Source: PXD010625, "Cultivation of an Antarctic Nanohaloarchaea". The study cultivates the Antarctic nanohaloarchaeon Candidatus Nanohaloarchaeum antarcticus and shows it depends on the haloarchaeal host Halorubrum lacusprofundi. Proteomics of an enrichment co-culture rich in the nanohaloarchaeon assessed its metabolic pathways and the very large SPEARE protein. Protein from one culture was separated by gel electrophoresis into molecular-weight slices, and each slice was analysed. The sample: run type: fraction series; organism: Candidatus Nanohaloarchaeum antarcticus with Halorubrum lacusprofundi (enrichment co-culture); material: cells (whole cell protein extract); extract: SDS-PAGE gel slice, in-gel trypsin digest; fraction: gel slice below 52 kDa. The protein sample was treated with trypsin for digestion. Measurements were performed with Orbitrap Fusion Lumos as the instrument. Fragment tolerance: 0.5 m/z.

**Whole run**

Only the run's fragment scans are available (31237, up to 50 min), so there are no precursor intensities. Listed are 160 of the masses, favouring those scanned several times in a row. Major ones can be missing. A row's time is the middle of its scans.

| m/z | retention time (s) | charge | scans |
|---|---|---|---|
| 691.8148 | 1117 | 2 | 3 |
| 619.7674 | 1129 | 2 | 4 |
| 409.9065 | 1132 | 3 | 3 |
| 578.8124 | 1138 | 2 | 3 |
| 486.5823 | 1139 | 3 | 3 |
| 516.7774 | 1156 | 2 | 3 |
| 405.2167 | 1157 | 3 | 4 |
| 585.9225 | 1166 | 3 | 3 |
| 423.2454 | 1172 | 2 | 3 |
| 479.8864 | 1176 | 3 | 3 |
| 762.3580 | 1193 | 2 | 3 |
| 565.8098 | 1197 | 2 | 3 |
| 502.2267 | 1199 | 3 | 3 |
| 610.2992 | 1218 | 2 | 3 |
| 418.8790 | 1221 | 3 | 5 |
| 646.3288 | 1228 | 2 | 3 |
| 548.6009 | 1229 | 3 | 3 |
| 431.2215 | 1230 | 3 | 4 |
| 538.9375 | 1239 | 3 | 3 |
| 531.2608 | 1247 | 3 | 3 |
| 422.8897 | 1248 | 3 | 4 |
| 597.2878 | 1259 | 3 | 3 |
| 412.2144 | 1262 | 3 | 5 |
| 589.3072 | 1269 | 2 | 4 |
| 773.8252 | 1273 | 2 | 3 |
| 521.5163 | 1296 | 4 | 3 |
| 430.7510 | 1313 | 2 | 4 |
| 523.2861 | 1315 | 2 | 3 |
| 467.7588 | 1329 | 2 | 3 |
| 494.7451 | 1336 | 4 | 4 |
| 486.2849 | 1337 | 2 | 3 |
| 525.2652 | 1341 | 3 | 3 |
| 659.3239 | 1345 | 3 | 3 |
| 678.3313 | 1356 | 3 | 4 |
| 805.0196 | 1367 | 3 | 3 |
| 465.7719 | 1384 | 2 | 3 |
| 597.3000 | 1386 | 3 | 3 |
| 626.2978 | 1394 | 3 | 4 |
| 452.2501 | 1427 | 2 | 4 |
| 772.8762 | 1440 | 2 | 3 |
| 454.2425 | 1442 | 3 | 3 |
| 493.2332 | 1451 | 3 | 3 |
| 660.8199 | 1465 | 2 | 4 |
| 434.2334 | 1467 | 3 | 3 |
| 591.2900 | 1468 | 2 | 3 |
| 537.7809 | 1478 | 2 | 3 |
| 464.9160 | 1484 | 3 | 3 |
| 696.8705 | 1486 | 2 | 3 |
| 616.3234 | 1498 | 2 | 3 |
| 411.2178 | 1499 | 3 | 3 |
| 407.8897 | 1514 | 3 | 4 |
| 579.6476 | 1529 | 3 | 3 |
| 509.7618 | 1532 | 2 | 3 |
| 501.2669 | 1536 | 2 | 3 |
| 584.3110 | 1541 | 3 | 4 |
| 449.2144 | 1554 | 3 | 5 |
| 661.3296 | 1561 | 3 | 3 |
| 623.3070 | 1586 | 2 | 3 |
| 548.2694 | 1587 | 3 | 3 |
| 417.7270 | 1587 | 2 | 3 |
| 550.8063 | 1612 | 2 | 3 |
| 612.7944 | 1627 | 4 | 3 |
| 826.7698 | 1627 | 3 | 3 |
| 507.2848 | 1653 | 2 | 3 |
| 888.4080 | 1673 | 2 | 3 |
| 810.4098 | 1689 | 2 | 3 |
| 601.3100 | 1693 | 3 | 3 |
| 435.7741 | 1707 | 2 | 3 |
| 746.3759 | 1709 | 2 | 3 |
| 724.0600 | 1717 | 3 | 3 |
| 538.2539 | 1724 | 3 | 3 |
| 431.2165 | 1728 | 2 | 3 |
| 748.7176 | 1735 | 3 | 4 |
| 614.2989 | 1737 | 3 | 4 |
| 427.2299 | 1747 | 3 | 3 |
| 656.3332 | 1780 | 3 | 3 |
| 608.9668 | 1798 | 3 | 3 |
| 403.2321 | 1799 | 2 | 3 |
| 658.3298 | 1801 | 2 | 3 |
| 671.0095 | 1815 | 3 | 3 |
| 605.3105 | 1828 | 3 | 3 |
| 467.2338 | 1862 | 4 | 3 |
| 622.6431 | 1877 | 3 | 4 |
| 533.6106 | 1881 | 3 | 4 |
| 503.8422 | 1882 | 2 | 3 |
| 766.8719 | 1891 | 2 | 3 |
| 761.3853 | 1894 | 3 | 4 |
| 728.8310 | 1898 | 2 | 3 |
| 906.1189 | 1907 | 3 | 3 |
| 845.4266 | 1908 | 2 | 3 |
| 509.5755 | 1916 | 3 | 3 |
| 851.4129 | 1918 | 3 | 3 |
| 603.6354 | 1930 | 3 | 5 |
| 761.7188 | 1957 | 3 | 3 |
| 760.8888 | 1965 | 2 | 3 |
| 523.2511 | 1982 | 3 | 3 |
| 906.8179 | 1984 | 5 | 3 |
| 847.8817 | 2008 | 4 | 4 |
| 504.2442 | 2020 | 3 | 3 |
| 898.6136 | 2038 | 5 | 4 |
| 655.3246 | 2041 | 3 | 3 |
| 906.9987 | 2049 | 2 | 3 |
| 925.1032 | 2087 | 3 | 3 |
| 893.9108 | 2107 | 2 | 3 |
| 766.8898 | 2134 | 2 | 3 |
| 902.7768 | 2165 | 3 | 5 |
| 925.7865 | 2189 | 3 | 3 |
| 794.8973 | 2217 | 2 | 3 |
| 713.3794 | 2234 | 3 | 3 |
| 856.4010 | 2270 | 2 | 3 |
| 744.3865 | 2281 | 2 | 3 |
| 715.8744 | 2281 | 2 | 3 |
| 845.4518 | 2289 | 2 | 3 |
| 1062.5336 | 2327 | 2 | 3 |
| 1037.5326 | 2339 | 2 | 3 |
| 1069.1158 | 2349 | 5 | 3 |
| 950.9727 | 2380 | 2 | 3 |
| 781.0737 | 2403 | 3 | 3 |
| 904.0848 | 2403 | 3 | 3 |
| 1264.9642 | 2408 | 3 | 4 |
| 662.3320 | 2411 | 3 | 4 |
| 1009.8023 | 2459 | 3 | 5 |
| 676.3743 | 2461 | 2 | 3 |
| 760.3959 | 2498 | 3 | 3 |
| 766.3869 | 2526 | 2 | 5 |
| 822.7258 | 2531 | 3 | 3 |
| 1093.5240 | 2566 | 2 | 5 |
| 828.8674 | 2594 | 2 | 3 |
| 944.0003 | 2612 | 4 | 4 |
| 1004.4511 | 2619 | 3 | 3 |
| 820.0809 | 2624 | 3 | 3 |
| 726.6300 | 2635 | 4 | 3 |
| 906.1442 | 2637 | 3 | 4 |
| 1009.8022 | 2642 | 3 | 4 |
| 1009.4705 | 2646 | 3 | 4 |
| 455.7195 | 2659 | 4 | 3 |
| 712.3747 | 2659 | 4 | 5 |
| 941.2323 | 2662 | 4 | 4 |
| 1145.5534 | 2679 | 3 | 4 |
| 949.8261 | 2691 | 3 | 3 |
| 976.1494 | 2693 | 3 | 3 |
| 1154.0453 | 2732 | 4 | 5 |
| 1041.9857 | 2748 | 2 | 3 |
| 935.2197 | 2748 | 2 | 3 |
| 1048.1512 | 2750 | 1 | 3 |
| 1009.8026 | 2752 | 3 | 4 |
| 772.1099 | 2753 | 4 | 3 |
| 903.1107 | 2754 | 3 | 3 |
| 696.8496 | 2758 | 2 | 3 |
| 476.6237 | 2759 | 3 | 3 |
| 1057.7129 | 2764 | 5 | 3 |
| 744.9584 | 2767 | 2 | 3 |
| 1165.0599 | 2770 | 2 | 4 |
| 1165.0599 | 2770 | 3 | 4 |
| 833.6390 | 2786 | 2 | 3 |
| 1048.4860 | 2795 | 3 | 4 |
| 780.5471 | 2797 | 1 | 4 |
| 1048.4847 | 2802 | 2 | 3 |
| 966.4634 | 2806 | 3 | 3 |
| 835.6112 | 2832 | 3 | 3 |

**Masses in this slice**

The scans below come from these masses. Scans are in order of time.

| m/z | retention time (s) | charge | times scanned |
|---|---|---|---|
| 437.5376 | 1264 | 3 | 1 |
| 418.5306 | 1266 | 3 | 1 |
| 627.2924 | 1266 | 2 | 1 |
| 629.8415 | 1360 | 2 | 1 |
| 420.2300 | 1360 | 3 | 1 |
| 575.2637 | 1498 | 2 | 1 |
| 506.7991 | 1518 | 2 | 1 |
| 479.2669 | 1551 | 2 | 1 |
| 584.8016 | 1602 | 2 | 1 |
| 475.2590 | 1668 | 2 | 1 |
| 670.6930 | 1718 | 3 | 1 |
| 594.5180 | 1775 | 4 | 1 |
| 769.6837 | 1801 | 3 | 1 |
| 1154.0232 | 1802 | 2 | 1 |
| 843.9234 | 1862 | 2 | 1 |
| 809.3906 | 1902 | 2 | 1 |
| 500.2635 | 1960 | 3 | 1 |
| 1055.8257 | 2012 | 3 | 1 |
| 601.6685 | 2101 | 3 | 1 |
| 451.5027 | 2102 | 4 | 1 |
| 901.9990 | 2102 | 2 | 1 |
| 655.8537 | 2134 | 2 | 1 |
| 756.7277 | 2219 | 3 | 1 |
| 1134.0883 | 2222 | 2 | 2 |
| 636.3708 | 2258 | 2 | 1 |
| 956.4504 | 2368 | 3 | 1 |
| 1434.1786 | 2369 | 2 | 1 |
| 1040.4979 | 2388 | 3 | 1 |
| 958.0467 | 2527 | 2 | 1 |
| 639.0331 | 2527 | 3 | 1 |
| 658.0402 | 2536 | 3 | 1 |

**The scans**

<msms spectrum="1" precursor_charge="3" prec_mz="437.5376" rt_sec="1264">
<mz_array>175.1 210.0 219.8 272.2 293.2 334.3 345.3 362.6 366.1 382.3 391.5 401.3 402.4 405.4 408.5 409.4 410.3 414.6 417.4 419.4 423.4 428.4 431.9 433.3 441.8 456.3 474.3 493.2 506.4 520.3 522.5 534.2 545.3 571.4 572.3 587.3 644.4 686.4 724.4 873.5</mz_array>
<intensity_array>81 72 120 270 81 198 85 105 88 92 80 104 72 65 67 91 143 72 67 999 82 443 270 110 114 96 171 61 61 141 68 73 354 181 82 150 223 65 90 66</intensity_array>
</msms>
Assigned peaks: 428.4: y7-H2O(2+); 272.2: y2; 431.9: precursor-H2O(3+); 644.4: y5; 334.3: b5(2+); 587.3: y4; 410.3: a3; 520.3: b8(2+); 219.8: b3(2+); 362.6: b6(2+); 401.3: y3; 724.4: b6; 175.1: y1; 873.5: y7
Top hit: SRH(cam)NDGWEPR
Estimated confidence: 0.50
Competing matches: (cam)-SRHNDGWEPR - 0.10; SRHND(cam)GWEPR - 0.10

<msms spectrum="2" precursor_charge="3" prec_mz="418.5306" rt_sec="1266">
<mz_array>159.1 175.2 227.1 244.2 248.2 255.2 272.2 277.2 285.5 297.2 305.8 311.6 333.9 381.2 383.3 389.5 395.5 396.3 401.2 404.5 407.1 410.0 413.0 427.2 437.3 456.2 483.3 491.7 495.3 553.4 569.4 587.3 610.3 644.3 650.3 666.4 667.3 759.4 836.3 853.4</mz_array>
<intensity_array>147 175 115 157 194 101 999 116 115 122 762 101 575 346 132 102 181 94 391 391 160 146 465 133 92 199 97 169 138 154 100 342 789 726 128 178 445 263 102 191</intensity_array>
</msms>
Assigned peaks: 272.2: y2; 610.3: b5; 305.8: b5(2+); 644.3: y5; 333.9: b6(2+); 667.3: b6; 401.2: y3; 381.2: b3; 587.3: y4; 759.4: y6; 248.2: b4(2+); 853.4: b7; 175.2: y1; 491.7: b8(2+); 244.2: b2; 159.1: imm W; 495.3: b4; 427.2: b7(2+); 650.3: b6-NH3; 227.1: b2-NH3; 836.3: b7-NH3; 569.4: y4-H2O; 437.3: y7(2+)
Top hit: SRHNDGWEPR
Estimated confidence: 0.99

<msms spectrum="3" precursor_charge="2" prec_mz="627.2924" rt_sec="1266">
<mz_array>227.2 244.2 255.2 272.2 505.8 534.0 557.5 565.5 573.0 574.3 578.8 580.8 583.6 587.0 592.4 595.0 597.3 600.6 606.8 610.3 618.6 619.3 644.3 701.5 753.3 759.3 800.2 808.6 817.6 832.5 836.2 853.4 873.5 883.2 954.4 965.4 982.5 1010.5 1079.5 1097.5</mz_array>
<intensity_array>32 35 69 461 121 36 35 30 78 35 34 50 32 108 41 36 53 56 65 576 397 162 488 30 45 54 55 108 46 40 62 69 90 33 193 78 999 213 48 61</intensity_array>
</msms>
Same neutral mass as scan 2, in a different charge state and at about the same time. Shared peaks include that scan's b2, b5, b7, y2, y5 and y6.
Assigned peaks: 982.5: b8; 610.3: b5; 644.3: y5; 272.2: y2; 618.6: precursor-H2O(2+); 1010.5: y8; 954.4: a8; 505.8: y8(2+); 873.5: y7; 965.4: b8-NH3; 255.2: y2-NH3; 853.4: b7; 759.3: y6; 1079.5: b9; 592.4: b5-H2O; 244.2: b2; 227.2: b2-NH3
Top hit: SRHNDGWEPR
Estimated confidence: 0.99

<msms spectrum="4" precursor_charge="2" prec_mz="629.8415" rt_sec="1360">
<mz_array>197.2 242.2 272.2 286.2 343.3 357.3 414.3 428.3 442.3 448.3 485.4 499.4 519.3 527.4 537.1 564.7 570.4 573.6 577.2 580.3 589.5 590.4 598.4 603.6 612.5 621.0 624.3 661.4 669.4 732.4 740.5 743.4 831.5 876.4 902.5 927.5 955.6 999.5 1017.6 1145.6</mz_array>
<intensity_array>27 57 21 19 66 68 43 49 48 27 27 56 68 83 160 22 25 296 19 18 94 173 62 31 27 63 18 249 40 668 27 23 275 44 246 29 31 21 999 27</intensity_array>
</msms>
Assigned peaks: 1017.6: y11; 732.4: y8; 573.6: y12(2+); 831.5: y9; 661.4: y7; 902.5: y10; 590.4: y6; 527.4: b5; 519.3: y5; 357.3: b3; 343.3: y3-H2O; 621.0: precursor-H2O(2+); 598.4: b6; 242.2: b2; 499.4: a5; 428.3: b4; 669.4: b7; 955.6: b11; 927.5: a11; 740.5: b8; 1145.6: y12; 448.3: y4; 570.4: a6; 999.5: y11-H2O; 286.2: y2-H2O
Top hit: IKDAVAAAASGER
Estimated confidence: 0.99

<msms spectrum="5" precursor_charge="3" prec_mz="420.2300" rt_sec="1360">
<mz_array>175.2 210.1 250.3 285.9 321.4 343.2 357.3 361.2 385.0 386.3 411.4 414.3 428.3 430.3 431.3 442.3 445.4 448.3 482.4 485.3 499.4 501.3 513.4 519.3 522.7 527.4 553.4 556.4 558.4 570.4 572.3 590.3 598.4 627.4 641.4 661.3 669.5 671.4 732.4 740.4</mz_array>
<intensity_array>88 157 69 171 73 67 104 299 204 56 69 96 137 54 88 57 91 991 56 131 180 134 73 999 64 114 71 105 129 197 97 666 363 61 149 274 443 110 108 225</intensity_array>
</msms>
Same neutral mass as scan 4, at another charge and at about the same time. Shared peaks include scan 4's b6, b7, b8, y4, y5, y6, y7 and y8.
Assigned peaks: 519.3: y5; 448.3: y4; 590.3: y6; 669.5: b7; 598.4: b6; 361.2: y3; 661.3: y7; 740.4: b8; 499.4: a5; 428.3: b4; 501.3: y5-H2O; 527.4: b5; 732.4: y8; 357.3: b3; 572.3: y6-H2O; 414.3: precursor-H2O(3+); 431.3: y4-NH3; 175.2: y1; 343.2: y3-H2O; 430.3: y4-H2O
Top hit: IKDAVAAAASGER
Estimated confidence: 0.99

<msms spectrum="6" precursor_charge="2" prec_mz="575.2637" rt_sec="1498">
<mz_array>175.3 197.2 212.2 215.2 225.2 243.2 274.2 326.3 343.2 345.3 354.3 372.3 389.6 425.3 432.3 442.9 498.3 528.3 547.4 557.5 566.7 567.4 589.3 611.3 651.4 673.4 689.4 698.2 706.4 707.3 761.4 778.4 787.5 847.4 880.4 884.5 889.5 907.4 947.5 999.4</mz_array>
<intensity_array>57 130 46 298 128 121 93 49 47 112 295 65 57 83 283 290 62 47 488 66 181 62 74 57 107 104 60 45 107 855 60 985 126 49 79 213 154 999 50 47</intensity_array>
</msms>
Assigned peaks: 907.4: y8; 778.4: y7; 707.3: y6; 547.4: y5; 215.2: a2; 354.3: b3-H2O or y6(2+); 432.3: y4; 889.5: y8-H2O; 225.2: b2-H2O; 787.5: b7-H2O; 243.2: b2; 345.3: y3; 274.2: y5(2+); 425.3: b4-H2O; 372.3: b3; 689.4: y6-H2O; 761.4: y7-NH3; 175.3: y1; 947.5: a9
Top hit: ELEAC(cam)DSGLR
Estimated confidence: 0.99

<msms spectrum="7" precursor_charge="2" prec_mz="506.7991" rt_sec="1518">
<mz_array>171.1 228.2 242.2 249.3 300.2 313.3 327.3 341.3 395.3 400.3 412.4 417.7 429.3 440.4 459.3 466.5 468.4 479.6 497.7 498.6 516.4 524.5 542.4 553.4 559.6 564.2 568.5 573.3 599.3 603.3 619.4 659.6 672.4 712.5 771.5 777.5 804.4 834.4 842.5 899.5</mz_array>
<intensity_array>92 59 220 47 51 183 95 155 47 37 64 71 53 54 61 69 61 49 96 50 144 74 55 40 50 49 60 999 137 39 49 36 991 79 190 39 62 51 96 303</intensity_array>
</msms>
Assigned peaks: 573.3: y7; 672.4: y8; 899.5: y11; 242.2: b3; 771.5: y9; 313.3: a4; 341.3: b4; 516.4: y6; 842.5: y10; 497.7: precursor-H2O(2+); 327.3: y3-H2O; 171.1: b2; 412.4: a5; 459.3: y5; 228.2: y2-H2O; 440.4: b5
Top hit: IGAVVGGGGVAR
Estimated confidence: 0.99

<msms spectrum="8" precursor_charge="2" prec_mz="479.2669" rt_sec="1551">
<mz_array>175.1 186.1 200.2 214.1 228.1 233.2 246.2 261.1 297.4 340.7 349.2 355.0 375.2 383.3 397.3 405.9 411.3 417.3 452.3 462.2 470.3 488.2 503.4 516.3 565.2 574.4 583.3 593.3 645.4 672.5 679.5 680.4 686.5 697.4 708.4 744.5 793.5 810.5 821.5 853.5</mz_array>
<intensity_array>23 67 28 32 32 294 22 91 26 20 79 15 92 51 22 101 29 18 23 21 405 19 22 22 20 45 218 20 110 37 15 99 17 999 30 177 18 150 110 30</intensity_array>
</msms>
Assigned peaks: 697.4: y6; 233.2: a2; 583.3: y5; 810.5: y7; 405.9: y7(2+); 680.4: y6-NH3; 375.2: b3; 261.1: b2; 349.2: y6(2+); 383.3: y3; 228.1: y2-H2O; 175.1: y1; 452.3: y4-H2O; 246.2: y2; 793.5: y7-NH3
Top hit: FLNISHAR
Estimated confidence: 0.99

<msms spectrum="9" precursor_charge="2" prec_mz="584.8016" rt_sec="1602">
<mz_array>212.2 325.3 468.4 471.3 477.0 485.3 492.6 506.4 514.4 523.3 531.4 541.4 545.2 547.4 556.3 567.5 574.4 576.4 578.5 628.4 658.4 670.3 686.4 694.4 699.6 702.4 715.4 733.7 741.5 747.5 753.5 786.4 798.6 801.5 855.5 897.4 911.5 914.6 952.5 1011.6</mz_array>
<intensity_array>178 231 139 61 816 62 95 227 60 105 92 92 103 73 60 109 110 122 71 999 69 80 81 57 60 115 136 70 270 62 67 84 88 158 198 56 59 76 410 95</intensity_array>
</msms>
Assigned peaks: 628.4: y6; 477.0: y9(2+); 952.5: y9; 741.5: y7; 855.5: y8; 523.3: b5-H2O; 531.4: y5; 541.4: b5 or y10(2+); 514.4: y5-NH3
Top hit: SEPNLPAGVER
Estimated confidence: 0.99

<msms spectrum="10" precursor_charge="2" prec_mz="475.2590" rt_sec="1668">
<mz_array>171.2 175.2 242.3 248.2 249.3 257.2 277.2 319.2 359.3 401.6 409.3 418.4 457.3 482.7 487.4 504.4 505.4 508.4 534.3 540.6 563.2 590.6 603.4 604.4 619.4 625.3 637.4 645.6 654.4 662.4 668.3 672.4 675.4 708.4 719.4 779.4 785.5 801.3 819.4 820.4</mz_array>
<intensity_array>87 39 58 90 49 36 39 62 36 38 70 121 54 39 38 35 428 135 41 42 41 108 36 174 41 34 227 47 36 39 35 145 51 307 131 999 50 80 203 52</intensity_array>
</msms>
Assigned peaks: 779.4: y7; 708.4: y6; 637.4: y5; 508.4: y4; 171.2: b2; 409.3: y3; 319.2: y5(2+); 242.3: b3; 619.4: y5-H2O; 175.2: y1
Top hit: AVAAEVSFR
Estimated confidence: 0.95

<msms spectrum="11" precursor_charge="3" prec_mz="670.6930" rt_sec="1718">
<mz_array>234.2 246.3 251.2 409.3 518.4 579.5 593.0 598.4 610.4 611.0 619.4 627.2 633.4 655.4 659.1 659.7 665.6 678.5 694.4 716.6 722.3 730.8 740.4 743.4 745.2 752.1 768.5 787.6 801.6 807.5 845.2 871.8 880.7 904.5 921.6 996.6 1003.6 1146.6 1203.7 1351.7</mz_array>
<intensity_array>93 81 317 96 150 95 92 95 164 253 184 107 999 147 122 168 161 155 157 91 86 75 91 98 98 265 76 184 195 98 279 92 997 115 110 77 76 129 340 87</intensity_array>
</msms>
Assigned peaks: 633.4: y17(3+); 880.7: y16(2+); 1203.7: y11 or b11; 251.2: b2; 845.2: y15(2+); 752.1: b14(2+); 801.6: b15(2+); 787.6: y14(2+); 694.4: y6; 1146.6: y10; 659.1: b12(2+); 904.5: y8-NH3; 921.6: y8; 807.5: y7 or b7; 409.3: y3; 579.5: y5; 234.2: b2-NH3; 716.6: b13(2+); 246.3: y2; 730.8: y13(2+)
Top hit: LHADLEKGPQNIDAVYVK
Estimated confidence: 0.99

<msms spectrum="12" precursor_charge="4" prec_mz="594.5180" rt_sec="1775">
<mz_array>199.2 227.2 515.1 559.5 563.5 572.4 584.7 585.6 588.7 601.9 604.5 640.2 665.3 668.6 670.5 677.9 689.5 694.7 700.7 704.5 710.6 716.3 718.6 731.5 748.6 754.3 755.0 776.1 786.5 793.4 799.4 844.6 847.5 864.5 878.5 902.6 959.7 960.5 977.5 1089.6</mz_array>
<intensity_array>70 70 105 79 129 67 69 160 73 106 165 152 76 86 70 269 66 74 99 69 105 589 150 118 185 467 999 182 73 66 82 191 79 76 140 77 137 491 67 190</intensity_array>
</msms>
Assigned peaks: 716.3: y18(3+); 754.3: y19(3+); 677.9: y17(3+); 844.6: y14(2+); 1089.6: y9-NH3; 776.1: y13(2+); 604.5: y10(2+); 640.2: y16(3+); 718.6: y12(2+); 959.7: y16(2+); 563.5: y14(3+); 601.9: y15(3+); 668.6: y11(2+); 665.3: y5; 584.7: b10(2+); 572.4: b5
Top hit: IDDLDDHDVETIRGDMTEER at M+1
Estimated confidence: 0.99

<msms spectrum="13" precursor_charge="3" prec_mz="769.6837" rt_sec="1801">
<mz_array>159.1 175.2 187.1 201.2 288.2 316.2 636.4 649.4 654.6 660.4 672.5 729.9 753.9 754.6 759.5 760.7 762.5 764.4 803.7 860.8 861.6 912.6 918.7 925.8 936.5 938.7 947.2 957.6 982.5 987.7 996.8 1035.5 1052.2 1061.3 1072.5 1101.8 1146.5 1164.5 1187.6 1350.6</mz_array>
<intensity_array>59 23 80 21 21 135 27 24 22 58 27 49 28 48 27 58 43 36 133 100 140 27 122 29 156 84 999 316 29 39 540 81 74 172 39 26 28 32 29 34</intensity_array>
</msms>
Assigned peaks: 947.2: y16(2+); 996.8: y17(2+); 957.6: y8; 1061.3: y18(2+); 936.5: a9; 316.2: b3; 803.7: y13(2+); 918.7: y15(2+); 860.8: y14(2+); 938.7: y16-NH3(2+); 187.1: b2; 1052.2: y18-H2O(2+); 159.1: a2; 660.4: y5; 1072.5: y9; 987.7: y17-H2O(2+); 1350.6: b12; 1187.6: y10; 753.9: y12(2+); 672.5: y11(2+); 759.5: y6; 175.2: y1; 288.2: a3
Top hit: DAEVGDDVYRDDPTVNELER
Estimated confidence: 0.99

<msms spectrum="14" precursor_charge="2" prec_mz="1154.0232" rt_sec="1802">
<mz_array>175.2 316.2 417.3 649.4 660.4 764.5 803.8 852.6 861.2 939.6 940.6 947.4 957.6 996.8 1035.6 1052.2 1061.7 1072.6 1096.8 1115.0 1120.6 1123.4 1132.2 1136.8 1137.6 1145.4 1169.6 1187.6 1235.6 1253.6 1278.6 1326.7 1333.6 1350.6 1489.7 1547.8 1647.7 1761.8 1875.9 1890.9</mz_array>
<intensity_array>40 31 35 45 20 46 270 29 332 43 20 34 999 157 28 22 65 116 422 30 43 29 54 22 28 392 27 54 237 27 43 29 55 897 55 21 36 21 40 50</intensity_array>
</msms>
The same neutral mass as scan 13, at another charge and at about the same time. The peaks in common include that scan's y1, y5, y8, y9, y10, y13(2+), y14(2+) and y17(2+).
Assigned peaks: 957.6: y8; 1350.6: b12; 1096.8: y19(2+); 1145.4: precursor-H2O(2+); 861.2: y14(2+); 803.8: y13(2+); 1235.6: b11; 996.8: y17(2+); 1072.6: y9; 1333.6: b12-NH3; 1489.7: y12-NH3; 1187.6: y10; 1890.9: b17; 1120.6: b10; 939.6: y8-H2O; 175.2: y1; 1875.9: y16-NH3; 1647.7: b15; 417.3: y3; 316.2: b3; 1326.7: y11-NH3; 1169.6: y10-H2O; 1052.2: y18-H2O(2+); 1761.8: b16; 660.4: y5
Top hit: DAEVGDDVYRDDPTVNELER
Estimated confidence: 0.99

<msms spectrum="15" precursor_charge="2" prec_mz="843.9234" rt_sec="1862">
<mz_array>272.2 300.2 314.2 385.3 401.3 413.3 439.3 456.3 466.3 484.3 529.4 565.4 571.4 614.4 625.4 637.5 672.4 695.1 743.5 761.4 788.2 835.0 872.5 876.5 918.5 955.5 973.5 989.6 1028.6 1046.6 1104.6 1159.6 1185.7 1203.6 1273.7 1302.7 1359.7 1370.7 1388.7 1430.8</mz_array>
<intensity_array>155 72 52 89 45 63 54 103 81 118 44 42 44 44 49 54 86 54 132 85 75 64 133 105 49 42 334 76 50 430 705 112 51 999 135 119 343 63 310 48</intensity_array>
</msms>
Assigned peaks: 1203.6: y11; 1104.6: y10; 1359.7: y13; 973.5: y9; 272.2: y2; 872.5: y8; 743.5: y7; 1302.7: y12; 484.3: b7; 1159.6: a14; 456.3: a7; 385.3: b6; 672.4: y6; 466.3: b7-H2O; 300.2: a5; 835.0: precursor-H2O(2+); 1185.7: y11-H2O; 1430.8: y14; 401.3: y3; 571.4: y5; 955.5: y9-H2O; 565.4: b8-H2O
Top hit: AAGGAGVVMTEATAVEPR
Estimated confidence: 0.99

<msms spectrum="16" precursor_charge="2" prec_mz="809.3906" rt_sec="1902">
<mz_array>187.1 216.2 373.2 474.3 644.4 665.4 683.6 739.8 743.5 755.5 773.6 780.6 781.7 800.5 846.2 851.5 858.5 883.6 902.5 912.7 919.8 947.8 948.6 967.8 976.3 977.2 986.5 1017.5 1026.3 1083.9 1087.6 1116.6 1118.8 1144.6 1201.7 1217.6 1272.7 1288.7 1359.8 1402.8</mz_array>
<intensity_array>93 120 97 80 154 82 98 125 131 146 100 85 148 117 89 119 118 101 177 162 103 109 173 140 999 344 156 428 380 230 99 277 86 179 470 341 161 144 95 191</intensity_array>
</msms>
Assigned peaks: 1017.5: y9; 1217.6: y11; 1116.6: y10; 1402.8: y13; 902.5: y8; 755.5: y7; 1288.7: y12; 216.2: b2; 800.5: precursor-H2O(2+); 373.2: a4; 474.3: a5
Top hit: SQNATVDFSSTSFVK
Estimated confidence: 0.99

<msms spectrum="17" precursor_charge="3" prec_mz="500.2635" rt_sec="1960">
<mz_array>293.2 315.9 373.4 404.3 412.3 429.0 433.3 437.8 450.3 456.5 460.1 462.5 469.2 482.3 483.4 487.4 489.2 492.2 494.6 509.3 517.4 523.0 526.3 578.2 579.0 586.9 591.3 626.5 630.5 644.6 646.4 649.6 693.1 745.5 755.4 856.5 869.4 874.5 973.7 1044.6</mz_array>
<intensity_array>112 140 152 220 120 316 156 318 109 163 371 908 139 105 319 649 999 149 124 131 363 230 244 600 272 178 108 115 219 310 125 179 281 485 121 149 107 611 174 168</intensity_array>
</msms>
Assigned peaks: 462.5: y12(3+); 487.4: y8(2+); 874.5: y7; 745.5: y6; 517.4: y4; 437.8: y7(2+); 644.6: y11(2+); 693.1: y12(2+); 526.3: b5; 523.0: y9(2+); 404.3: y3; 630.5: y5; 586.9: y10(2+); 973.7: y8; 1044.6: y9; 373.4: y6(2+); 492.2: b9(2+); 856.5: y7-H2O; 315.9: y5(2+); 509.3: b5-NH3; 494.6: precursor-H2O(3+); 869.4: b8
Top hit: NPDQAVEDLLKEK
Estimated confidence: 0.99

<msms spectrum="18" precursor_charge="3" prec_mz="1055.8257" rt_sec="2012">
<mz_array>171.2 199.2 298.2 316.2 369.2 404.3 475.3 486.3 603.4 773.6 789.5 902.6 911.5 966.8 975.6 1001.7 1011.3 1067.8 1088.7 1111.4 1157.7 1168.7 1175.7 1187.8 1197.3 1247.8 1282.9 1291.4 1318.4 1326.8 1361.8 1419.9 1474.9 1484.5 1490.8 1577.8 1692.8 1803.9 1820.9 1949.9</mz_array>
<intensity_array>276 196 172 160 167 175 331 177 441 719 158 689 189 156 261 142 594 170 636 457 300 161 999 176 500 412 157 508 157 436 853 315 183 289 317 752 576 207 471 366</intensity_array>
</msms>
Assigned peaks: 1175.7: y11; 1361.8: y12; 1577.8: y14; 773.6: y8; 902.6: y9; 1088.7: y10; 1011.3: y18(2+); 1692.8: y15; 1291.4: y24(2+); 1197.3: y22(2+) or b22(2+); 1820.9: y16; 1111.4: y20(2+); 603.4: y6; 1326.8: y25(2+); 1247.8: y23(2+); 1949.9: y17; 475.3: y5; 1490.8: y13; 1419.9: y27(2+); 1157.7: y11-H2O; 1484.5: y28(2+); 171.2: a2; 975.6: y17(2+); 1803.9: y16-NH3; 199.2: b2; 486.3: a5; 404.3: y4; 1067.8: y19(2+); 1168.7: y21(2+); 789.5: y14(2+); 1318.4: y25-NH3(2+); 966.8: y17-H2O(2+)
Top hit: VVEGEASTGDSIAEQDSEWSWEGIKATGAR
Estimated confidence: 0.99

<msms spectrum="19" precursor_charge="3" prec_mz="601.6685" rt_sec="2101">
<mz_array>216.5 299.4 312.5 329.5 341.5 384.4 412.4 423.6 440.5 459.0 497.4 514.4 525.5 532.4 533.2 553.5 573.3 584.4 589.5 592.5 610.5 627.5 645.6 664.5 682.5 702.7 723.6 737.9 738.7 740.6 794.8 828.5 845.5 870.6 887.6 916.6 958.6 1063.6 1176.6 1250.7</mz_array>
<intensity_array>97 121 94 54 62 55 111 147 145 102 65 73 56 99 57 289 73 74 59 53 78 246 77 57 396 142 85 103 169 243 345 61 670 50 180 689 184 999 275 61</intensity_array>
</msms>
Assigned peaks: 1063.6: y8; 916.6: y7; 845.5: y6; 682.5: y5; 794.8: y13(2+); 553.5: y4; 1176.6: y9; 627.5: b6; 740.6: b7; 958.6: b9; 887.6: b8; 423.6: y6(2+); 440.5: y3; 702.7: y11(2+); 737.9: y12(2+); 459.0: y7(2+); 532.4: y8(2+); 723.6: b7-NH3; 610.5: b6-NH3; 645.6: y10(2+); 514.4: b5; 497.4: b5-NH3; 828.5: y6-NH3; 1250.7: b11; 664.5: y5-H2O; 329.5: b3; 870.6: b8-NH3
Top hit: SKLANLLFAYELQHR
Estimated confidence: 0.99

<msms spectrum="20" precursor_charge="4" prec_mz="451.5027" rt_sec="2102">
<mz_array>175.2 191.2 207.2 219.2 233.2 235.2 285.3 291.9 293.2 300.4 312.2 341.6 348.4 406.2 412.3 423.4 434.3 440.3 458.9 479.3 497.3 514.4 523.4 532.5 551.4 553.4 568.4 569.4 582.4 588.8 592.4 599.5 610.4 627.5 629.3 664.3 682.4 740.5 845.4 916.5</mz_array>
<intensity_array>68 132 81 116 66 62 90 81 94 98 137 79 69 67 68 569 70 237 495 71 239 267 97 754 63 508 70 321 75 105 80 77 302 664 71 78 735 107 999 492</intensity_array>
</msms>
The same neutral mass as scan 19, in a different charge state and at about the same time. Shared peaks include that scan's y3, y4, y5, y6, y6(2+), y7, y7(2+) and y8(2+).
Assigned peaks: 845.4: y6; 532.5: y8(2+); 682.4: y5; 627.5: b6; 423.4: y6(2+); 553.4: y4; 458.9: y7(2+); 916.5: y7; 610.4: b6-NH3; 514.4: b5; 497.3: b5-NH3; 440.3: y3; 312.2: y2; 740.5: b7; 588.8: y9(2+); 523.4: y8-H2O(2+); 664.3: y5-H2O; 599.5: a6; 175.2: y1
Top hit: SKLANLLFAYELQHR
Estimated confidence: 0.99

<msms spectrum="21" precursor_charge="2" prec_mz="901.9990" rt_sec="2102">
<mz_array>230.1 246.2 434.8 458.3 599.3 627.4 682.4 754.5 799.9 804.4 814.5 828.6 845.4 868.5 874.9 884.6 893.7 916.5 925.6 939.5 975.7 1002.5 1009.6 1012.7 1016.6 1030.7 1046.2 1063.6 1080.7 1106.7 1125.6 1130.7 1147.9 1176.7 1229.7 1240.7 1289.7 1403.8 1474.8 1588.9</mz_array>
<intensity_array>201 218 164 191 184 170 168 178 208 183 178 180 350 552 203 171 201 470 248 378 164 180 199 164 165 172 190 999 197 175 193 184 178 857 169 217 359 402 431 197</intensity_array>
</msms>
The same neutral mass as scan 19, in a different charge state and at about the same time. Shared peaks include scan 19's b6, y5, y6, y7, y8 and y9.
Assigned peaks: 1063.6: y8; 1176.7: y9; 916.5: y7; 1474.8: y12; 1403.8: y11; 1289.7: y10; 845.4: y6; 627.4: b6; 682.4: y5
Top hit: SKLANLLFAYELQHR
Estimated confidence: 0.95

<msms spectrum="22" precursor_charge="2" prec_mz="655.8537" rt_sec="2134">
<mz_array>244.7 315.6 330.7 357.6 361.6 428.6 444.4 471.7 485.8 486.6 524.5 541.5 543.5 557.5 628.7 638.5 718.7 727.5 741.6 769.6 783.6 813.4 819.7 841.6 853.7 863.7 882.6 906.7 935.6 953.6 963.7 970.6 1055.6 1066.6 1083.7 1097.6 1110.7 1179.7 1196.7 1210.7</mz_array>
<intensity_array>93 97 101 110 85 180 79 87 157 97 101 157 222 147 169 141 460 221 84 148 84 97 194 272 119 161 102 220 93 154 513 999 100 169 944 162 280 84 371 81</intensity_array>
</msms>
Assigned peaks: 963.7: y9; 718.7: y6; 1110.7: y10; 906.7: y8; 819.7: y7; 444.4: y8-H2O(2+)
Top hit: EAFGSTPFILTK
Estimated confidence: 0.90

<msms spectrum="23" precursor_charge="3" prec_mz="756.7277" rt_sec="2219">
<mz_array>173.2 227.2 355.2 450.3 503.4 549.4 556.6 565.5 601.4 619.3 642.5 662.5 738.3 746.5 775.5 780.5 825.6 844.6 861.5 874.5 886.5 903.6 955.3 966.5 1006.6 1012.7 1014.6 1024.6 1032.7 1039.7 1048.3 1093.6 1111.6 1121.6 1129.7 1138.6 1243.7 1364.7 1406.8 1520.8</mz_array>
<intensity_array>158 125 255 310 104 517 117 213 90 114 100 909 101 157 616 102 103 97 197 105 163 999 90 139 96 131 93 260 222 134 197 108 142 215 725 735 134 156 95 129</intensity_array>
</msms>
Assigned peaks: 903.6: y8; 662.5: y6; 1138.6: b10; 1129.7: y10; 775.5: y7; 549.4: y5; 450.3: y4; 1024.6: b9; 1032.7: y9; 1121.6: b10-NH3; 565.5: y10(2+); 1048.3: y18(2+); 861.5: b8; 886.5: y8-NH3; 173.2: b2; 1364.7: b12; 1111.6: y10-H2O; 1243.7: y11; 1012.7: y17(2+); 1520.8: y13; 227.2: b3-NH3; 556.6: y10-H2O(2+); 619.3: b6; 1006.6: b9-H2O; 1406.8: y12; 1014.6: y9-H2O; 955.3: y16(2+); 601.4: b6-H2O
Top hit: TAADFLKNYNPEQILVTSSR at M+1
Estimated confidence: 0.99

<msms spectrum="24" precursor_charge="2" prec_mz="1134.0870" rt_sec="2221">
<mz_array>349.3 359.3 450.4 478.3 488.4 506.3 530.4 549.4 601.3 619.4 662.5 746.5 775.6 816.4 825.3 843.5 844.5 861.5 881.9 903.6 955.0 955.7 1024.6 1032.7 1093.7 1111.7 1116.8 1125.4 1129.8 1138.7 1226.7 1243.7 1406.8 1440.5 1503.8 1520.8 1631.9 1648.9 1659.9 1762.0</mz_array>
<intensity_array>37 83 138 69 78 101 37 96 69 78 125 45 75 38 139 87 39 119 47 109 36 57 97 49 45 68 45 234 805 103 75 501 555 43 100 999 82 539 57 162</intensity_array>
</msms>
Assigned peaks: 1520.8: y13; 1129.8: y10; 1406.8: y12; 1648.9: y14; 1243.7: y11; 1125.4: precursor-H2O(2+); 1762.0: y15; 825.3: y14(2+); 450.4: y4; 662.5: y6; 861.5: b8; 903.6: y8; 1138.7: b10; 506.3: b5; 1503.8: y13-NH3; 1024.6: b9; 549.4: y5; 843.5: b8-H2O; 359.3: b4; 1631.9: y14-NH3; 488.4: b5-H2O; 619.4: b6; 775.6: y7; 1226.7: y11-NH3; 478.3: a5; 601.3: b6-H2O; 1111.7: y10-H2O; 1032.7: y9; 881.9: y15(2+); 349.3: y3; 955.0: y16(2+)
Top hit: TAADFLKNYNPEQILVTSSR
Estimated confidence: 0.99

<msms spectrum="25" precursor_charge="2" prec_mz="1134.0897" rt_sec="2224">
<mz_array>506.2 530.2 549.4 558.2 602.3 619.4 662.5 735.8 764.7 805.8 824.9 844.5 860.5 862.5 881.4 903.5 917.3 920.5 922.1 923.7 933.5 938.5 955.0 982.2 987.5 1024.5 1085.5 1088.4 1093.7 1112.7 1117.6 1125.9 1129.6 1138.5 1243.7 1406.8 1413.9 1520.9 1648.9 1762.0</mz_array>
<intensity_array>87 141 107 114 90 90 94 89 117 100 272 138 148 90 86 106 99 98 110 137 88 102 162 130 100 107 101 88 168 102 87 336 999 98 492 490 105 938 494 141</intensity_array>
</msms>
The same precursor as scan 24 and at about the same time. Shared peaks include scan 24's y11, y12, y13, y14, y14(2+), y15, y15(2+) and y16(2+).
Assigned peaks: 1129.6: y10; 1520.9: y13; 1648.9: y14; 1243.7: y11; 1406.8: y12; 824.9: y14(2+); 955.0: y16(2+); 1762.0: y15; 844.5: b8-NH3; 1024.5: b9; 549.4: y5; 903.5: y8; 1112.7: y10-NH3; 1138.5: b10; 662.5: y6; 602.3: b6-NH3; 619.4: b6; 506.2: b5; 881.4: y15(2+)
Top hit: TAADFLKNYNPEQILVTSSR
Estimated confidence: 0.99

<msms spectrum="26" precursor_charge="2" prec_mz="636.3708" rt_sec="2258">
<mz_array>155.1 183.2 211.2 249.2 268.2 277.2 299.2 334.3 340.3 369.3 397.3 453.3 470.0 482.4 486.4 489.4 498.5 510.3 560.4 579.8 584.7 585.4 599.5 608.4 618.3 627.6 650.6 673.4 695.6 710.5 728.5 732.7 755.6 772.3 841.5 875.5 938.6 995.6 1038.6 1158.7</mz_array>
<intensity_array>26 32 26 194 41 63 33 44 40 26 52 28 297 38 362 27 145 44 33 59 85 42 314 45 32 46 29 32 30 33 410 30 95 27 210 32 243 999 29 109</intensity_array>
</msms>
Assigned peaks: 995.6: y9; 728.5: y6; 486.4: y4; 599.5: y5; 470.0: y8(2+); 938.6: y8; 841.5: y7; 249.2: a2; 498.5: y9(2+); 1158.7: y10; 277.2: b2; 579.8: y10(2+); 627.6: precursor-H2O(2+); 334.3: b3; 710.5: y6-H2O; 673.4: b6; 489.4: y9-H2O(2+)
Top hit: LYGPLELPLTR
Estimated confidence: 0.99

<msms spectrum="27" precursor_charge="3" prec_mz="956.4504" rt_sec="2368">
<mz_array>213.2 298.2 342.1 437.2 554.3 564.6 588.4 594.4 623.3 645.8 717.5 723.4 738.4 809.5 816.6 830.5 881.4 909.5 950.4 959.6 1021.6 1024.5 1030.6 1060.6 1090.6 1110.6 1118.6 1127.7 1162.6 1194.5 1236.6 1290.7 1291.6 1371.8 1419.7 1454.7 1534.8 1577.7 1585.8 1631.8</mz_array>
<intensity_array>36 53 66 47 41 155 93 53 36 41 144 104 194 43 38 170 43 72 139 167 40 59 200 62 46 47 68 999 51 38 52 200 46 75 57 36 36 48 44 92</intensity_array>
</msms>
Assigned peaks: 1127.7: y10; 1030.6: y9; 1290.7: y11; 830.5: y7; 959.6: y8; 564.6: y10(2+); 717.5: y6; 950.4: precursor-H2O(3+); 723.4: b7; 588.4: y5; 1631.8: y14; 909.5: b8; 1024.5: b9; 1419.7: y12; 594.4: b6; 1236.6: b11; 1577.7: b14; 1110.6: y10-NH3; 1291.6: y11 isotope; 881.4: a8; 816.6: y14(2+); 1534.8: y13
Top hit: TNAPPLEWDPDPDEYPAELENVVTR
Estimated confidence: 0.99

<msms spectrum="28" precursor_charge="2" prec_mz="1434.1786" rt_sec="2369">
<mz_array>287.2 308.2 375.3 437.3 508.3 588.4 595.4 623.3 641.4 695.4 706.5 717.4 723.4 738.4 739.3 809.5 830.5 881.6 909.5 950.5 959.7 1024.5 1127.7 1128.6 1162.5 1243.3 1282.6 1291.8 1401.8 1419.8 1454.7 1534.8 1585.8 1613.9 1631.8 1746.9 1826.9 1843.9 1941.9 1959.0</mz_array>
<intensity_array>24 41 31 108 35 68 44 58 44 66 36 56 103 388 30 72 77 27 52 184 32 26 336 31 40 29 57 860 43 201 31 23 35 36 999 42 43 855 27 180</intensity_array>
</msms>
Same neutral mass as scan 27, in a different charge state and at about the same time. Recurring here: that scan's y5, y6, y7, y8, y10, y12, y13 and y14.
Assigned peaks: 1631.8: y14; 1843.9: y16; 1127.7: y10; 1419.8: y12; 1959.0: y17; 723.4: b7; 830.5: y7; 588.4: y5; 695.4: a7; 717.4: y6; 909.5: b8; 1826.9: y16-NH3; 1401.8: y12-H2O; 1746.9: y15; 706.5: b7-NH3; 1613.9: y14-H2O; 959.7: y8; 1128.6: y10 isotope; 375.3: y3; 1941.9: y17-NH3; 881.6: a8; 1024.5: b9; 287.2: b3; 1534.8: y13
Top hit: TNAPPLEWDPDPDEYPAELENVVTR
Estimated confidence: 0.99

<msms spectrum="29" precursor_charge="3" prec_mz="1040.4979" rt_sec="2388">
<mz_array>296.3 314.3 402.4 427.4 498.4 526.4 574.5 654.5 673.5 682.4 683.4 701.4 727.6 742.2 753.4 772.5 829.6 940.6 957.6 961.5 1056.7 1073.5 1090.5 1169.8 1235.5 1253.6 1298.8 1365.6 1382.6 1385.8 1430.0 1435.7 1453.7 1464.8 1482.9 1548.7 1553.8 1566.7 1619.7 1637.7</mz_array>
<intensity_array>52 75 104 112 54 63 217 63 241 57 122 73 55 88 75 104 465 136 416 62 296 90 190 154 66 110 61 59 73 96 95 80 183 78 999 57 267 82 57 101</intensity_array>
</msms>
Assigned peaks: 1482.9: y14; 829.6: y8; 957.6: y9; 1056.7: y10; 1553.8: y15; 673.5: y6; 574.5: y5; 1090.5: b11; 1453.7: b14; 1169.8: y11; 940.6: y9-NH3; 683.4: b8-H2O; 1253.6: b12; 402.4: y3; 772.5: y7; 1637.7: b16; 1385.8: y13; 742.2: y14(2+); 1566.7: b15; 1435.7: b14-H2O; 1382.6: b13; 701.4: b8; 1235.5: b12-H2O; 961.5: b10; 1298.8: y12; 1365.6: b13-NH3; 1548.7: b15-H2O; 1619.7: b16-H2O; 727.6: b14(2+)
Top hit: EASGAGNNPYEYEAIAPSELVQGVVGDVQR
Estimated confidence: 0.99

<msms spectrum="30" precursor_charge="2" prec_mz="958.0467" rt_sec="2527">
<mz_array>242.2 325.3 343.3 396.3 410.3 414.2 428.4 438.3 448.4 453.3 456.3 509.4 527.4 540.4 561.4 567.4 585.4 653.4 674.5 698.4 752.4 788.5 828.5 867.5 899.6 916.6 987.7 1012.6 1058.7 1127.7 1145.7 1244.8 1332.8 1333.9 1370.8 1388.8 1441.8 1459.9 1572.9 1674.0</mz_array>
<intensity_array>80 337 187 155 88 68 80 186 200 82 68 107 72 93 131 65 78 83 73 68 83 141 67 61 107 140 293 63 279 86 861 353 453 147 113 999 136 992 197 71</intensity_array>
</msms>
Assigned peaks: 1388.8: y14; 1459.9: y15; 1145.7: y11; 1244.8: y12; 325.3: b4-H2O; 987.7: y9; 1058.7: y10; 448.4: y4; 1572.9: y16; 343.3: b4; 438.3: b5-H2O; 788.5: y7; 916.6: y8; 1441.8: y15-H2O; 561.4: y5; 1370.8: y14-H2O; 509.4: b6-H2O; 899.6: y8-NH3; 1127.7: b13; 653.4: b8-H2O; 752.4: b9-H2O; 428.4: a5; 242.2: b3; 674.5: y6; 527.4: b6; 1674.0: y17; 456.3: b5; 828.5: y17-H2O(2+); 567.4: b7-NH3
Top hit: GALTIAGSVSAAQNLISTLK
Estimated confidence: 0.99

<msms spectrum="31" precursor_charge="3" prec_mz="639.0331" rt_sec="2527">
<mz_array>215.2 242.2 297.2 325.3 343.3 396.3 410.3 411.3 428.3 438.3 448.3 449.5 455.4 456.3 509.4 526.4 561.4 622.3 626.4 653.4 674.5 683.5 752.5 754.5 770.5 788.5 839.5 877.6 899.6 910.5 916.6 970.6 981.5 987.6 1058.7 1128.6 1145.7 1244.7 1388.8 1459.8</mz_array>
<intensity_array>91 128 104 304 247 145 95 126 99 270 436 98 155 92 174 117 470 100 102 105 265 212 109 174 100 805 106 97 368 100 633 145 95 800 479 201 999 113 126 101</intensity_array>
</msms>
The same neutral mass as scan 30, in a different charge state and at about the same time. Shared peaks include scan 30's y7, y8, y9, y10, y11, y12, y14 and y15.
Assigned peaks: 1145.7: y11; 788.5: y7; 987.6: y9; 916.6: y8; 1058.7: y10; 561.4: y5; 448.3: y4; 899.6: y8-NH3; 325.3: b4-H2O; 438.3: b5-H2O; 674.5: y6; 343.3: b4; 1128.6: y11-NH3; 509.4: b6-H2O; 970.6: y9-NH3; 242.2: b3; 1388.8: y14; 1244.7: y12; 752.5: b9-H2O; 839.5: b10-H2O; 653.4: b8-H2O; 1459.8: y15; 770.5: b9; 910.5: b11-H2O; 428.3: a5; 449.5: y4 isotope; 981.5: b12-H2O
Top hit: GALTIAGSVSAAQNLISTLK
Estimated confidence: 0.99

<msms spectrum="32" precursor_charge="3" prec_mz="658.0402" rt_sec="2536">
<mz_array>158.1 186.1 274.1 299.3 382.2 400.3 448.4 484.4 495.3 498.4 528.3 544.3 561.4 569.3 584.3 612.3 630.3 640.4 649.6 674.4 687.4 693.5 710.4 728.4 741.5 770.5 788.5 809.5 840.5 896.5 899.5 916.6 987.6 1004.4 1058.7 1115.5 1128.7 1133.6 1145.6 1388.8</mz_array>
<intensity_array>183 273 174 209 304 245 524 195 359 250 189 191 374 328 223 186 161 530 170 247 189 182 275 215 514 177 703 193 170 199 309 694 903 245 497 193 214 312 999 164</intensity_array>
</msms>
Assigned peaks: 1145.6: y11; 987.6: y9; 788.5: y7; 916.6: y8; 448.4: y4; 1058.7: y10; 561.4: y5; 495.3: b5-H2O; 899.5: y8-NH3; 382.2: b4-H2O; 710.4: b8-H2O; 186.1: b2; 674.4: y6; 400.3: b4; 584.3: b6; 728.4: b8; 1128.7: y11-NH3; 299.3: b3; 896.5: b10-H2O; 484.4: b11-H2O(2+); 809.5: b9-H2O; 544.3: y5-NH3; 158.1: a2; 770.5: y7-H2O; 1388.8: y14
Top hit: (cam)-GALTIAGSVSAAQNLISTLK
Estimated confidence: 0.45

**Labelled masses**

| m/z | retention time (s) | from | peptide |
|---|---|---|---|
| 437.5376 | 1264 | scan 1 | SRH(cam)NDGWEPR (uncertain) |
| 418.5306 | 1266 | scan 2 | SRHNDGWEPR |
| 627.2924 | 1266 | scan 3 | SRHNDGWEPR |
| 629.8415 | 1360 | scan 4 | IKDAVAAAASGER |
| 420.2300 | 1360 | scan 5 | IKDAVAAAASGER |
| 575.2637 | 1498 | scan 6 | ELEAC(cam)DSGLR |
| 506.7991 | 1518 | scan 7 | IGAVVGGGGVAR |
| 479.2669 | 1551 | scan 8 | FLNISHAR |
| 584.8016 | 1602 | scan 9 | SEPNLPAGVER |
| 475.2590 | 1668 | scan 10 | AVAAEVSFR |
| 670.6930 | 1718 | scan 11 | LHADLEKGPQNIDAVYVK |
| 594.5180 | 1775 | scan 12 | IDDLDDHDVETIRGDMTEER at M+1 |
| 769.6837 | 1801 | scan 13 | DAEVGDDVYRDDPTVNELER |
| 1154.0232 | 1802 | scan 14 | DAEVGDDVYRDDPTVNELER |
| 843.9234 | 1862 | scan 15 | AAGGAGVVMTEATAVEPR |
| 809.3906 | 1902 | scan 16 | SQNATVDFSSTSFVK |
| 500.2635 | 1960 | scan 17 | NPDQAVEDLLKEK |
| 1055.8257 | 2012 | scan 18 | VVEGEASTGDSIAEQDSEWSWEGIKATGAR |
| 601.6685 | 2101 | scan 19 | SKLANLLFAYELQHR |
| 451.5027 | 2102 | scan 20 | SKLANLLFAYELQHR |
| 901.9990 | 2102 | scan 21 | SKLANLLFAYELQHR |
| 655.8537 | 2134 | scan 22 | EAFGSTPFILTK |
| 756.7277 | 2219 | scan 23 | TAADFLKNYNPEQILVTSSR at M+1 |
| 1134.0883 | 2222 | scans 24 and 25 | TAADFLKNYNPEQILVTSSR |
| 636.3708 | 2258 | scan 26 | LYGPLELPLTR |
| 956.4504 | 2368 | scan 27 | TNAPPLEWDPDPDEYPAELENVVTR |
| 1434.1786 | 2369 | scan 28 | TNAPPLEWDPDPDEYPAELENVVTR |
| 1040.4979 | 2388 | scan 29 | EASGAGNNPYEYEAIAPSELVQGVVGDVQR |
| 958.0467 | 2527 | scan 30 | GALTIAGSVSAAQNLISTLK |
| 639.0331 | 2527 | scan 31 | GALTIAGSVSAAQNLISTLK |
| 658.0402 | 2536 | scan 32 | (cam)-GALTIAGSVSAAQNLISTLK (only a guess) |